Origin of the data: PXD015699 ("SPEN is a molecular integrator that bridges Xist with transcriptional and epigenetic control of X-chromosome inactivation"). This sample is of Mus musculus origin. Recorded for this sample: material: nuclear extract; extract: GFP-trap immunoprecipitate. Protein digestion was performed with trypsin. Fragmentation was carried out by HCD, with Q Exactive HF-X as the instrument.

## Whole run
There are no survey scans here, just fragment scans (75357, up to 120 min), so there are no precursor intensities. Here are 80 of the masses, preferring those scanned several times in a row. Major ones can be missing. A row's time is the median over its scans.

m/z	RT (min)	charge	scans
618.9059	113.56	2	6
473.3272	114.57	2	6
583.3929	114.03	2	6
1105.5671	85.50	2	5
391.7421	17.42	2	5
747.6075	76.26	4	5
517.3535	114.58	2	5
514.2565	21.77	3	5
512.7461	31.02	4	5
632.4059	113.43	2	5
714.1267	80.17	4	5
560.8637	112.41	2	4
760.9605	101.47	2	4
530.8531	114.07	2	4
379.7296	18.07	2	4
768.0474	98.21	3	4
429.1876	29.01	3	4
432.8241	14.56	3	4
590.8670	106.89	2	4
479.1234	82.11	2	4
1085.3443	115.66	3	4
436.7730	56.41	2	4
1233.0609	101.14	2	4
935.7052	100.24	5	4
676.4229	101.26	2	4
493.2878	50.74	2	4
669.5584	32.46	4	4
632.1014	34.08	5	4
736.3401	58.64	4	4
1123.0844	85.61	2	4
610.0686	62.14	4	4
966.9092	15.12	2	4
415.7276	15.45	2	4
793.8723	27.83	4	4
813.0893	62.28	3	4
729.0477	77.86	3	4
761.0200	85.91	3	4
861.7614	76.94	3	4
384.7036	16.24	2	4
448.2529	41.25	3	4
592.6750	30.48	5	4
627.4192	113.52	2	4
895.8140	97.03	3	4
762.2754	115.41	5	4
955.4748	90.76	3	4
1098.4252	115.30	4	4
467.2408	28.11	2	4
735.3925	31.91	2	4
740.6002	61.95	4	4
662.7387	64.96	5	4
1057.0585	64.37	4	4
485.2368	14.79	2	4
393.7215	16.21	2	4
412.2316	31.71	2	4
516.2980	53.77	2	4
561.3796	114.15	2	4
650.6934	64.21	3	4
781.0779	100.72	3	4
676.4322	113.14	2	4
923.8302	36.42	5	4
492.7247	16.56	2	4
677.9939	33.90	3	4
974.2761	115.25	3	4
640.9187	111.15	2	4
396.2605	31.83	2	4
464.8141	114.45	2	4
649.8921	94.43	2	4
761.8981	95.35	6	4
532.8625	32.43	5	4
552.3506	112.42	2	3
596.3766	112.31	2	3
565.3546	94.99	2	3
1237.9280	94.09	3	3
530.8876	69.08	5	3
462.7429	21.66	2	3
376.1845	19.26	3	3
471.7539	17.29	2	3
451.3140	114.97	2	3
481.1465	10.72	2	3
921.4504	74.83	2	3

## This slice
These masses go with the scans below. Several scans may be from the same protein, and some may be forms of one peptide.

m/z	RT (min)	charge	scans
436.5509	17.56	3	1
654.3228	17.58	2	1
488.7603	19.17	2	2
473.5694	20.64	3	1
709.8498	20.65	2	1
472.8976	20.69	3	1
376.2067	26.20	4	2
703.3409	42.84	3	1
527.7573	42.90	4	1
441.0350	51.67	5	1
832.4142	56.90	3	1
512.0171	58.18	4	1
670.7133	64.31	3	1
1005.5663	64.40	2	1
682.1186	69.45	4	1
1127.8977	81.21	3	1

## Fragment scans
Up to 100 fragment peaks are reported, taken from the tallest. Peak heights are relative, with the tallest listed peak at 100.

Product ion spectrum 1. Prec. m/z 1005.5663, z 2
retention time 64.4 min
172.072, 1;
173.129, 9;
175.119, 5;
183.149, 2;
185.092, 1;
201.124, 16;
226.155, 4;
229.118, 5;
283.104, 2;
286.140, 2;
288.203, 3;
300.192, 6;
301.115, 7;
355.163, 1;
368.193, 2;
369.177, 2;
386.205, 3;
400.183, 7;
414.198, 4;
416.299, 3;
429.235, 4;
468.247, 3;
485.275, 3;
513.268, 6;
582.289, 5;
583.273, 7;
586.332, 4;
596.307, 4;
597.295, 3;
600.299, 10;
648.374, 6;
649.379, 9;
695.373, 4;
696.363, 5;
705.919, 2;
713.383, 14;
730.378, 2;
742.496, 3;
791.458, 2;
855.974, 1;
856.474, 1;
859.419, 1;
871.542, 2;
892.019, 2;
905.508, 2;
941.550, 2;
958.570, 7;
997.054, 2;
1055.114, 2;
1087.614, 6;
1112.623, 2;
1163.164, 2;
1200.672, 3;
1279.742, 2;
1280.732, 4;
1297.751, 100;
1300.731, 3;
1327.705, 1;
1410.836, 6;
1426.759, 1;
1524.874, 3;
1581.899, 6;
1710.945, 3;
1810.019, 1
Likeliest peptide: TVVEGNIPIESEVNLKLR (confident)
Matched peaks: 172.072 = GN internal, 173.129 = a2, 175.119 = y1, 201.124 = b2, 229.118 = VE internal, 283.104 = EGN-H2O internal, 286.140 = VEG internal, 288.203 = y2, 300.192 = b3, 301.115 = EGN internal, 400.183 = VEGN internal, 414.198 = EGNI internal, 416.299 = y3, 429.235 = b4, 468.247 = b5-H2O, 582.289 = b6-H2O, 583.273 = b6-NH3, 600.299 = b6, 649.379 = y11++, 695.373 = b7-H2O, 696.363 = b7-NH3, 705.919 = y12++, 713.383 = b7, 742.496 = y6, 791.458 = y14++, 855.974 = y15++, 856.474 = y15++ iso1, 871.542 = y7, 905.508 = y16++, 941.550 = y8-NH3, 958.570 = y8, 997.054 = precursor-NH3++, 1087.614 = y9, 1279.742 = y11-H2O, 1280.732 = y11-NH3, 1297.751 = y11, 1410.836 = y12, 1524.874 = y13, 1581.899 = y14, 1710.945 = y15, 1810.019 = y16

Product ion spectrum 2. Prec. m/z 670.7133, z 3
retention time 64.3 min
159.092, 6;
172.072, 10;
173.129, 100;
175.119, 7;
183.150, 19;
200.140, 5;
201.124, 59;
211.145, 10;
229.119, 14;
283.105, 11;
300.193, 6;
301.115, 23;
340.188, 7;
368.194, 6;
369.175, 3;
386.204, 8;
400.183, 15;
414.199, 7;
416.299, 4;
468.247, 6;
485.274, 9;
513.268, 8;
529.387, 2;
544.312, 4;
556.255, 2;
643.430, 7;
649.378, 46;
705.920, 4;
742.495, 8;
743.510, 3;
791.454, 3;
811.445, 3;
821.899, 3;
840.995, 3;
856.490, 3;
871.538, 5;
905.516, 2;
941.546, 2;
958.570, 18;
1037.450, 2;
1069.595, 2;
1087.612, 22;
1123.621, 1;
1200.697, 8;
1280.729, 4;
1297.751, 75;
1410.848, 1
Same neutral mass as scan 1, at another charge and at about the same time. The peaks in common include that scan's y8, y9, y11, y11++, y12, y12++, y14++ and y16++.
Likeliest peptide: TVVEGNIPIESEVNLKLR (confident)
Matched peaks: 172.072 = GN internal, 173.129 = a2, 175.119 = y1, 183.150 = IP-CO internal, 200.140 = y3-NH3++, 201.124 = b2, 211.145 = IP internal, 229.119 = VE internal, 283.105 = EGN-H2O internal, 300.193 = b3, 301.115 = EGN internal, 340.188 = PIE internal, 400.183 = VEGN internal, 414.199 = EGNI internal, 416.299 = y3, 468.247 = b5-H2O, 529.387 = y4, 544.312 = y9++, 643.430 = y5, 649.378 = y11++, 705.920 = y12++, 742.495 = y6, 791.454 = y14++, 871.538 = y7, 905.516 = y16++, 941.546 = y8-NH3, 958.570 = y8, 1069.595 = y9-H2O, 1087.612 = y9, 1200.697 = y10, 1280.729 = y11-NH3, 1297.751 = y11, 1410.848 = y12

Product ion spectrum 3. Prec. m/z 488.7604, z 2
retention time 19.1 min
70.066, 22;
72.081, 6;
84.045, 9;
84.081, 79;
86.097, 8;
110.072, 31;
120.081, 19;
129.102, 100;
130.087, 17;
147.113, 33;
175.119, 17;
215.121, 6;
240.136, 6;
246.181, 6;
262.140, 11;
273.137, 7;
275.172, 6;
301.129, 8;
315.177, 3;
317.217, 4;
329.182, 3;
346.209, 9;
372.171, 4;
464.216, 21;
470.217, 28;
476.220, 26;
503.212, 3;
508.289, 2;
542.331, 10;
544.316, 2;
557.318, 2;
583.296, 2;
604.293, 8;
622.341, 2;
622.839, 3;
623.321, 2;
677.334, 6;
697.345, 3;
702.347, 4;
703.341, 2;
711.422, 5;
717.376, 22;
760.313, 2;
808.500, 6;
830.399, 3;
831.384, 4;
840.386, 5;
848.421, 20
Likeliest peptide: KMLEEAQK (confident)
Matched peaks: 84.045 = immonium E-H2O, 84.081 = immonium K-NH3, 86.097 = immonium L/I, 129.102 = y1-H2O, 130.087 = y1-NH3, 147.113 = y1, 275.172 = y2, 329.182 = y3-NH3, 346.209 = y3, 604.293 = y5, 702.347 = b6, 717.376 = y6, 830.399 = b7, 831.384 = y7-NH3, 848.421 = y7

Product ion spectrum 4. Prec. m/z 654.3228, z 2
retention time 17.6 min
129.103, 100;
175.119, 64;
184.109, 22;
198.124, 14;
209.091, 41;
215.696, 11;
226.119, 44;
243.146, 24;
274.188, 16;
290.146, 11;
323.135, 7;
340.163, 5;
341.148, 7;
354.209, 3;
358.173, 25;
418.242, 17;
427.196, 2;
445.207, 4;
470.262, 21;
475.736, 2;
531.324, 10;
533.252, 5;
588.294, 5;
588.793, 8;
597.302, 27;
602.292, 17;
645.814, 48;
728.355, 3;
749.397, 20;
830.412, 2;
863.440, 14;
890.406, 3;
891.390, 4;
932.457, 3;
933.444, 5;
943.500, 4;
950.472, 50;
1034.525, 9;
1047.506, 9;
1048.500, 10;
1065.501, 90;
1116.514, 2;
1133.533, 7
Likeliest peptide: NKDSNSMIKDR (confident)
Matched peaks: 175.119 = y1, 226.119 = b2-NH3, 243.146 = b2, 290.146 = y2, 340.163 = b3-H2O, 341.148 = b3-NH3, 358.173 = b3, 418.242 = y3, 427.196 = b4-H2O, 445.207 = b4, 475.736 = y8++, 531.324 = y4, 533.252 = y9++, 588.294 = y10-H2O++, 588.793 = y10-NH3++, 597.302 = y10++, 645.814 = precursor-NH3++, 749.397 = y6, 863.440 = y7, 890.406 = b8, 932.457 = y8-H2O, 933.444 = y8-NH3, 950.472 = y8, 1065.501 = y9, 1116.514 = b10-NH3, 1133.533 = b10

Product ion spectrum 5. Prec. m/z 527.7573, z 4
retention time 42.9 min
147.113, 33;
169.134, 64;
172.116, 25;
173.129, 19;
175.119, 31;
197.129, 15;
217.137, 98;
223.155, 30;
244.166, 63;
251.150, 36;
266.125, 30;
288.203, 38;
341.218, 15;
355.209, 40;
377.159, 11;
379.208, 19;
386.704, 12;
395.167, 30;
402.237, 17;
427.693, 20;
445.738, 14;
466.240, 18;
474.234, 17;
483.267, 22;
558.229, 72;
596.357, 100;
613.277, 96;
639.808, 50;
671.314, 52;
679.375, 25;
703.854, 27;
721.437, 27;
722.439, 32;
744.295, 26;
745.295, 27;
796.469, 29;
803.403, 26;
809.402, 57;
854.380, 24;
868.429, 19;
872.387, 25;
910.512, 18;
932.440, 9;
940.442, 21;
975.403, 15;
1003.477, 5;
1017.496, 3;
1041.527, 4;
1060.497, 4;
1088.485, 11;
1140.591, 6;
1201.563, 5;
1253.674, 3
Likeliest peptide: MLEEAQKSWDRESTEIR (probable)
Matched peaks: 175.119 = y1, 217.137 = a2, 288.203 = y2, 445.738 = y7++, 639.808 = y10++, 703.854 = y11++, 803.403 = y13++, 932.440 = y15++
Apparently also in the isolation window: HQEYLNSILQHAK [z=3] - 147.113 = y1, 266.125 = b2, 355.209 = y3, 395.167 = b3, 483.267 = y4, 558.229 = b4, 671.314 = b5, 796.469 = y7, 872.387 = b7, 910.512 = y8

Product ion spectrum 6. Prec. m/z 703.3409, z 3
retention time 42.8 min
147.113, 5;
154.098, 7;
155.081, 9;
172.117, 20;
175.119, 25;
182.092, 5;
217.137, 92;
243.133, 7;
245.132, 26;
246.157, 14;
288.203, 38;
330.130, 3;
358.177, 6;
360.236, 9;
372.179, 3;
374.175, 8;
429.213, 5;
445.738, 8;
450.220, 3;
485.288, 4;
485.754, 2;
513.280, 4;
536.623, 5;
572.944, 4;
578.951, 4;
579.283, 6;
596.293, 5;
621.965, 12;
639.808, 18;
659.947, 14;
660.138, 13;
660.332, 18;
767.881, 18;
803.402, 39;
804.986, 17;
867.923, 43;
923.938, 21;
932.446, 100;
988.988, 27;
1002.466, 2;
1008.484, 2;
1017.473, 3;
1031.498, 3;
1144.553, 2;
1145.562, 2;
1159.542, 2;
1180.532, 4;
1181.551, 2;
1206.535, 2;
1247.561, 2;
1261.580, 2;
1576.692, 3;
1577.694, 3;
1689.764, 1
Same neutral mass as scan 5, at another charge and at about the same time. The peaks in common include scan 5's y1, y2, y7++, y10++, y13++ and y15++.
Likeliest peptide: MLEEAQKSWDRESTEIR (confident)
Matched peaks: 175.119 = y1, 217.137 = a2, 243.133 = LE internal, 245.132 = b2, 288.203 = y2, 330.130 = EEA internal, 372.179 = LEE internal, 374.175 = b3, 445.738 = y7++, 450.220 = b8-H2O++, 578.951 = y14+++, 579.283 = y14+++ iso1, 596.293 = y9++, 621.965 = y15+++, 639.808 = y10++, 767.881 = y12++, 803.402 = y13++, 867.923 = y14++, 923.938 = y15-NH3++, 932.446 = y15++, 988.988 = y16++, 1261.580 = y10-NH3

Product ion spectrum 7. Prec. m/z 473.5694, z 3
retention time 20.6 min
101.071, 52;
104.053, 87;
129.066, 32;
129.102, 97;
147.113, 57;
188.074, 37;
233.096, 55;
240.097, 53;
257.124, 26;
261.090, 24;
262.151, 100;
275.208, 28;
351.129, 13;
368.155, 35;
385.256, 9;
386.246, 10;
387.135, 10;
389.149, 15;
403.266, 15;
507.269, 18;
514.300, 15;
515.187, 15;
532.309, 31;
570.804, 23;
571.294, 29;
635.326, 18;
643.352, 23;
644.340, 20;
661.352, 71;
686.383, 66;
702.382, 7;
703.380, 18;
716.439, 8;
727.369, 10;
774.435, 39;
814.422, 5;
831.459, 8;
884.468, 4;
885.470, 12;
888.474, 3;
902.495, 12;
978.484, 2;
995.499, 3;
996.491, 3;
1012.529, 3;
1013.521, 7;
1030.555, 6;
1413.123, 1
Likeliest peptide: MEQQQLEEQKK (confident)
Matched peaks: 101.071 = immonium Q, 104.053 = immonium M, 129.102 = y1-H2O, 147.113 = y1, 233.096 = a2, 257.124 = QQ internal, 261.090 = b2, 275.208 = y2, 385.256 = y3-H2O, 389.149 = b3, 403.266 = y3, 507.269 = y8-NH3++, 514.300 = y4-H2O, 532.309 = y4, 570.804 = y9-H2O++, 571.294 = y9-NH3++, 635.326 = y10-H2O++, 661.352 = y5, 774.435 = y6, 885.470 = y7-NH3, 902.495 = y7, 1013.521 = y8-NH3, 1030.555 = y8

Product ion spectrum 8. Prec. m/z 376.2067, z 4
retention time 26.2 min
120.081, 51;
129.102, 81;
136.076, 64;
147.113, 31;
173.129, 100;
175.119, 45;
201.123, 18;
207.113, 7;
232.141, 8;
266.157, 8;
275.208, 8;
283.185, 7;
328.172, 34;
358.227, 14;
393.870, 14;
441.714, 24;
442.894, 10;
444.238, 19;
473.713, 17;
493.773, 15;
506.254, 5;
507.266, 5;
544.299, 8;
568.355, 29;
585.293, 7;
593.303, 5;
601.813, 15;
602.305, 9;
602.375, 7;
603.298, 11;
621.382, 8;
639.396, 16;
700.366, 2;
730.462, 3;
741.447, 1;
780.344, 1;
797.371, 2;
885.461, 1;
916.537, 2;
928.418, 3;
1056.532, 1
Likeliest peptide: SLVDGNGEKPVMKK (confident)
Matched peaks: 129.102 = y1-H2O, 147.113 = y1, 173.129 = a2, 201.123 = b2, 275.208 = y2, 441.714 = b9-H2O++, 544.299 = y10++, 593.303 = y11-NH3++, 601.813 = y11++, 602.375 = y5, 730.462 = y6, 916.537 = y8

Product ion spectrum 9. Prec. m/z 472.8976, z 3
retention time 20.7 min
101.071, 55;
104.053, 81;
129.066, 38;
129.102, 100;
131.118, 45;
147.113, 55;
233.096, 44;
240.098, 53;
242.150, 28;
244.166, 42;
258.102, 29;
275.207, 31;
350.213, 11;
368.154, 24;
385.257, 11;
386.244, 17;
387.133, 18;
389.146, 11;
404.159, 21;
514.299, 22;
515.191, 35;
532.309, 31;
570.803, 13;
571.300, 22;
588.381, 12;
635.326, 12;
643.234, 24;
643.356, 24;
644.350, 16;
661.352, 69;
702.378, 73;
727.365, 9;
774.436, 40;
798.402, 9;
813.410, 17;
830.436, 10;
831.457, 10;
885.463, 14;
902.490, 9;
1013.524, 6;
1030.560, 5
Compared with scan 7, this peptide measures about 2.02 Da lighter. Shared peaks include that scan's y1, y2, y4, y5, y6, y7 and y8. Moved by the same mass: scan 7's b3 to 387.133.
Likeliest peptide: M(+15.99)E(-18.01)QQQLEEQKK (likely)
Matched peaks: 101.071 = immonium Q, 104.053 = immonium M, 129.102 = y1-H2O, 147.113 = y1, 240.098 = E(-18.01)Q internal, 242.150 = QL internal, 275.207 = y2, 368.154 = E(-18.01)QQ internal, 385.257 = y3-H2O, 386.244 = y3-NH3, 387.133 = b3, 514.299 = y4-H2O, 515.191 = b4, 532.309 = y4, 570.803 = y9-H2O++, 571.300 = y9-NH3++, 635.326 = y10++, 661.352 = y5, 774.436 = y6, 885.463 = y7-NH3, 902.490 = y7, 1013.524 = y8-NH3, 1030.560 = y8

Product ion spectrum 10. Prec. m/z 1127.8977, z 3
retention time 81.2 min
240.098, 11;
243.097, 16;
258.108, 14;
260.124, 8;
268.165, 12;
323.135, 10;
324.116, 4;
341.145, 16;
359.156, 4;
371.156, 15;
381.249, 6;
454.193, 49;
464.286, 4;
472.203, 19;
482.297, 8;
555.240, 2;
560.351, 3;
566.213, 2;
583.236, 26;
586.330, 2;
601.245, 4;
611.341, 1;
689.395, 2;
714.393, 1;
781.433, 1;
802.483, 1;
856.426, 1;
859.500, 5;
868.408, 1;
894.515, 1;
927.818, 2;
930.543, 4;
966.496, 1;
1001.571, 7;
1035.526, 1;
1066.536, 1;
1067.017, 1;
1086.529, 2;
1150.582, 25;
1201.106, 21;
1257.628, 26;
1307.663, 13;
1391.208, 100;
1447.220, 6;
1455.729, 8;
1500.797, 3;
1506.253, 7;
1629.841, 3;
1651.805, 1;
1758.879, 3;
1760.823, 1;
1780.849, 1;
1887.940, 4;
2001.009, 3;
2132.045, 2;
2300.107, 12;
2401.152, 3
Likeliest peptide: (+42.01)-AEQTEPAVITPAMLEEEEQLEAAGLEKERK (confident)
Matched peaks: 240.098 = EQ-H2O internal, 243.097 = b2, 258.108 = EQ internal, 268.165 = PAV internal, 341.145 = EQT-H2O internal, 359.156 = EQT internal, 371.156 = b3, 381.249 = PAVI internal, 454.193 = b4-H2O, 472.203 = b4, 482.297 = PAVIT internal, 560.351 = y4, 583.236 = b5-H2O, 601.245 = b5, 689.395 = y5, 802.483 = y6, 859.500 = y7, 868.408 = b8, 930.543 = y8, 1001.571 = y9, 1066.536 = y18++, 1150.582 = y20++, 1201.106 = y21++, 1257.628 = y22++, 1391.208 = y25++, 1447.220 = y26-NH3++, 1455.729 = y26++, 1500.797 = y13, 1506.253 = y27++, 1629.841 = y14, 1758.879 = y15, 1887.940 = y16, 2001.009 = y17, 2132.045 = y18, 2300.107 = y20, 2401.152 = y21

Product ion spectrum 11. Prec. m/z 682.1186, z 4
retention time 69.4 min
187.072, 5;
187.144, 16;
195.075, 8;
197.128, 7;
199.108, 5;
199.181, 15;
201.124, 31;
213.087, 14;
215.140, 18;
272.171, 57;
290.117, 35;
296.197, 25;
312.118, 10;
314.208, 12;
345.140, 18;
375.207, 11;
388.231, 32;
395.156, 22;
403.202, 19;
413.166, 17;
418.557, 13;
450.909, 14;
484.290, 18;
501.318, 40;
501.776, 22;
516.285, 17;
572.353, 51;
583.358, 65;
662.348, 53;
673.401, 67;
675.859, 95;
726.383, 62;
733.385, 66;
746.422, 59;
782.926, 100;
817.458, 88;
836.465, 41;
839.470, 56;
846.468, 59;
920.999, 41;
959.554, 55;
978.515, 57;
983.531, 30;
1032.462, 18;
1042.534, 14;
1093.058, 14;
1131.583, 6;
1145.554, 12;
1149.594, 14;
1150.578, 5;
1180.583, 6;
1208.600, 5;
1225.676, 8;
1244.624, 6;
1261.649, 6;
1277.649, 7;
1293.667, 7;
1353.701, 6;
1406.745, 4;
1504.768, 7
Likeliest peptide: REVVVYAPLCNKQEIFYTAIVNR (confident)
Matched peaks: 388.231 = y3, 484.290 = b4, 501.318 = y4, 572.353 = y5, 583.358 = b5, 673.401 = y6, 746.422 = b6, 817.458 = b7, 836.465 = y7, 983.531 = y8
Apparently also in the isolation window: TGMILLAGEITSR [z=2] - 290.117 = b3, 403.202 = b4, 516.285 = b5, 662.348 = y6, 733.385 = y7, 846.468 = y8, 959.554 = y9

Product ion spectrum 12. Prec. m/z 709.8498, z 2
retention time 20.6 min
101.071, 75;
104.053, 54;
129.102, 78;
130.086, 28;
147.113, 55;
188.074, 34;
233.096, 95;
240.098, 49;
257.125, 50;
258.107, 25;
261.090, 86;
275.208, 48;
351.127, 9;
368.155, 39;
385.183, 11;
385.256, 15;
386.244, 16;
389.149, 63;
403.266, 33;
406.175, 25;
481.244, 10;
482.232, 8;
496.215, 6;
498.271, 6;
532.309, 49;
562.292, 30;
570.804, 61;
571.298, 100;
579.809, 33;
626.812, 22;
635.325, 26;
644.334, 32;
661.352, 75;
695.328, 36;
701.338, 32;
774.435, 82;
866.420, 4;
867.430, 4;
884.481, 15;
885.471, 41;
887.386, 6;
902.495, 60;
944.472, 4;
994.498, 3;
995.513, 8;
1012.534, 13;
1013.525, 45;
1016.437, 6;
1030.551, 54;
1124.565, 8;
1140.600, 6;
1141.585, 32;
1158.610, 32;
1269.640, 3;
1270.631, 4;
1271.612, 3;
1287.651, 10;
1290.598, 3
The same neutral mass as scan 7, in a different charge state and at about the same time. Recurring here: that scan's y1, y2, y3, y4, y5, y6, y7 and y8.
Likeliest peptide: MEQQQLEEQKK (confident)
Matched peaks: 101.071 = immonium Q, 104.053 = immonium M, 129.102 = y1-H2O, 130.086 = y1-NH3, 147.113 = y1, 233.096 = a2, 240.098 = EQ-H2O internal, 257.125 = QQ internal, 258.107 = EQ internal, 261.090 = b2, 275.208 = y2, 385.183 = QQQ internal, 385.256 = y3-H2O, 386.244 = y3-NH3, 389.149 = b3, 403.266 = y3, 532.309 = y4, 570.804 = y9-H2O++, 571.298 = y9-NH3++, 579.809 = y9++, 635.325 = y10-H2O++, 644.334 = y10++, 661.352 = y5, 701.338 = precursor-NH3++, 774.435 = y6, 884.481 = y7-H2O, 885.471 = y7-NH3, 887.386 = b7, 902.495 = y7, 1012.534 = y8-H2O, 1013.525 = y8-NH3, 1016.437 = b8, 1030.551 = y8, 1140.600 = y9-H2O, 1141.585 = y9-NH3, 1158.610 = y9, 1269.640 = y10-H2O, 1270.631 = y10-NH3, 1287.651 = y10

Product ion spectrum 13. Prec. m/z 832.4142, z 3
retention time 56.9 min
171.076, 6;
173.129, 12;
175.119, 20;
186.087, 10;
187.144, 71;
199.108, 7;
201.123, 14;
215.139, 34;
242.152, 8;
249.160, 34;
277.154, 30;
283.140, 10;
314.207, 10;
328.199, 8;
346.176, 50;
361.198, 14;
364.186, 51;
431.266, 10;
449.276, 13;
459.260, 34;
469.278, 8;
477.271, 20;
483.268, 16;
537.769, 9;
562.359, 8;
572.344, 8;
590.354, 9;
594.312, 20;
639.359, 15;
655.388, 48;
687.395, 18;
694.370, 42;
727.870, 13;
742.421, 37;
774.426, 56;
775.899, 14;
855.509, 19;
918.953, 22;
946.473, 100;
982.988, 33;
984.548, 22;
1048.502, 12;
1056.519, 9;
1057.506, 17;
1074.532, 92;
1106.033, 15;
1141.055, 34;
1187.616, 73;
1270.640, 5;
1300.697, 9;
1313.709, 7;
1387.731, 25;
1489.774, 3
Likeliest peptide: TIANMFGSCEKETVELSPTGRPK (probable)
Matched peaks: 187.144 = a2, 215.139 = b2, 328.199 = y6++, 655.388 = y6, 742.421 = y7, 855.509 = y8, 982.988 = y18++, 984.548 = y9, 1048.502 = b20++, 1141.055 = y21++, 1313.709 = y12
Apparently also in the isolation window: LYSILQGDSPTKWR [z=2] - 175.119 = y1, 277.154 = b2, 361.198 = y2, 364.186 = b3, 477.271 = b4, 590.354 = b5, 687.395 = y5, 774.426 = y6, 946.473 = y8, 1074.532 = y9, 1187.616 = y10, 1300.697 = y11, 1387.731 = y12, 1489.774 = b13

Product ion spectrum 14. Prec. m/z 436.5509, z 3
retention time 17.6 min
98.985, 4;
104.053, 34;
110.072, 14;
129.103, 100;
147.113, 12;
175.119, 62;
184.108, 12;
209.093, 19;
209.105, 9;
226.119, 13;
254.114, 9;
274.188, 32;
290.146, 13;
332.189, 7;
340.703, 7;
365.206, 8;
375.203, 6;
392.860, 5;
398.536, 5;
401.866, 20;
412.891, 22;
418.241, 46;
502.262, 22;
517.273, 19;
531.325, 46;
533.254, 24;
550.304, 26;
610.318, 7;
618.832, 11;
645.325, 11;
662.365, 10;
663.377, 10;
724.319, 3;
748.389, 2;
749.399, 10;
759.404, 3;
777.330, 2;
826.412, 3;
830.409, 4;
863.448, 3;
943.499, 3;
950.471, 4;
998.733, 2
Same neutral mass as scan 4, in a different charge state and at about the same time. Recurring here: scan 4's y1, y2, y3, y4, y6, y7, y8 and y9++.
Likeliest peptide: NKDSNSMIKDR (confident)
Matched peaks: 104.053 = immonium M, 175.119 = y1, 226.119 = b2-NH3, 290.146 = y2, 375.203 = y6++, 398.536 = y10+++, 418.241 = y3, 531.325 = y4, 533.254 = y9++, 662.365 = y5, 749.399 = y6, 863.448 = y7, 950.471 = y8

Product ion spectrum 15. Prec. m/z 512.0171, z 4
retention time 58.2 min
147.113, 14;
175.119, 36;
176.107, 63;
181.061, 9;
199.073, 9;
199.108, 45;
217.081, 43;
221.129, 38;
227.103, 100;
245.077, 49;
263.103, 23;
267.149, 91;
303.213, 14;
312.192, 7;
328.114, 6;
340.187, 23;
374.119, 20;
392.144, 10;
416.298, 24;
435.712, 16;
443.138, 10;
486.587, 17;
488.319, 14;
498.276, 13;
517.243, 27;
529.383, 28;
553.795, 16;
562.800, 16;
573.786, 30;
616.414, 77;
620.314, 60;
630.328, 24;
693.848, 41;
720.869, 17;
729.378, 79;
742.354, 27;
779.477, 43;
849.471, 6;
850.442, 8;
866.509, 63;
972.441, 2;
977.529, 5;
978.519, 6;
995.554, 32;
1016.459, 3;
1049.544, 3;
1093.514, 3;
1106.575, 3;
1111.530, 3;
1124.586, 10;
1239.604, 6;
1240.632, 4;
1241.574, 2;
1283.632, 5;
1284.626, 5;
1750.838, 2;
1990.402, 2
Likeliest peptide: FTPEIPTLLYHGTREDR (probable)
Matched peaks: 175.119 = y1, 221.129 = a2, 312.192 = IPT internal, 340.187 = PEI internal, 435.712 = y7++, 486.587 = y12+++, 517.243 = y8++, 573.786 = y9++, 630.328 = y10++, 720.869 = y12-NH3++, 729.378 = y12++, 850.442 = y14++, 1016.459 = y8-NH3
Apparently also in the isolation window: FFDEESYSLLRK [z=3] - 147.113 = y1, 303.213 = y2, 416.298 = y3, 529.383 = y4, 616.414 = y5, 779.477 = y6, 866.509 = y7, 995.554 = y8, 1124.586 = y9

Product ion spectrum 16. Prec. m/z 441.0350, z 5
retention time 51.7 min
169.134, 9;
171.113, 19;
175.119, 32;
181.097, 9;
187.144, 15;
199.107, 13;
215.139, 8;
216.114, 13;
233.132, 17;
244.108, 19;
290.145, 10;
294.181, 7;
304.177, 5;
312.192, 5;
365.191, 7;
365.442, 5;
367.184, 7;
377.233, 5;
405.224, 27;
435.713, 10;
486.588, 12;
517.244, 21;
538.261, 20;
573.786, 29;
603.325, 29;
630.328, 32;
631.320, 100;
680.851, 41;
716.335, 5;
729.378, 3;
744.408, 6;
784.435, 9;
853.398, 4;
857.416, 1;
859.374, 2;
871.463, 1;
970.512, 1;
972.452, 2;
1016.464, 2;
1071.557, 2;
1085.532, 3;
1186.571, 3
Against scan 15, this peptide measures about 156.10 Da heavier. Shared peaks include that scan's y1, y7++, y8++, y9++, y10++, y12++ and y12+++.
Likeliest peptide: RFTPEIPTLLYHGTREDR (confident)
Matched peaks: 171.113 = TP-CO internal, 175.119 = y1, 181.097 = TP-H2O internal, 187.144 = TL-CO internal, 199.107 = TP internal, 215.139 = TL internal, 290.145 = y2, 294.181 = IPT-H2O internal, 304.177 = b2, 312.192 = IPT internal, 367.184 = y6++, 377.233 = a3, 405.224 = b3, 435.713 = y7++, 486.588 = y12+++, 517.244 = y8++, 573.786 = y9++, 603.325 = a5, 630.328 = y10++, 631.320 = b5, 680.851 = y11++, 716.335 = y6-NH3, 729.378 = y12++, 744.408 = b6, 853.398 = y7-NH3, 1016.464 = y8-NH3

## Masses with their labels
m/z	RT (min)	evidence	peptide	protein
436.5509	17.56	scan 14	NKDSNSMIKDR	Hells
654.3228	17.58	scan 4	NKDSNSMIKDR	Hells
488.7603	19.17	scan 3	KMLEEAQK	Hells
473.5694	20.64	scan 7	MEQQQLEEQKK	Hells
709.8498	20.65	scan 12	MEQQQLEEQKK	Hells
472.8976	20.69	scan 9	M(+15.99)E(-18.01)QQQLEEQKK (uncertain)	Hells, if the peptide is right
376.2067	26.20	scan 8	SLVDGNGEKPVMKK	Hells
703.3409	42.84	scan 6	MLEEAQKSWDRESTEIR	Hells
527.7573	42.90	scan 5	MLEEAQKSWDRESTEIR	Hells
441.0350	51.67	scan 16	RFTPEIPTLLYHGTREDR	Hells
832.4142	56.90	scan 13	TIANMFGSCEKETVELSPTGRPK	Hells
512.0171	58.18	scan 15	FTPEIPTLLYHGTREDR	Hells
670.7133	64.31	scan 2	TVVEGNIPIESEVNLKLR	Hells
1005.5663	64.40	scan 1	TVVEGNIPIESEVNLKLR	Hells
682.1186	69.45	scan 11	REVVVYAPLCNKQEIFYTAIVNR	Hells
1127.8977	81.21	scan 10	(+42.01)-AEQTEPAVITPAMLEEEEQLEAAGLEKERK	Hells

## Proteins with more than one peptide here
- Scans 1, 2, 3, 4, 5, 6, 7, 8, 10, 11, 12, 13, 14, 15 and 16: 11 peptides of Lymphocyte-specific helicase (Hells, Q60848). These scans cover residues 2-48, 70-80, 98-111, 159-169, 275-292, 447-492 and 527-544 of its 821 residues. Scan 9 may belong here too.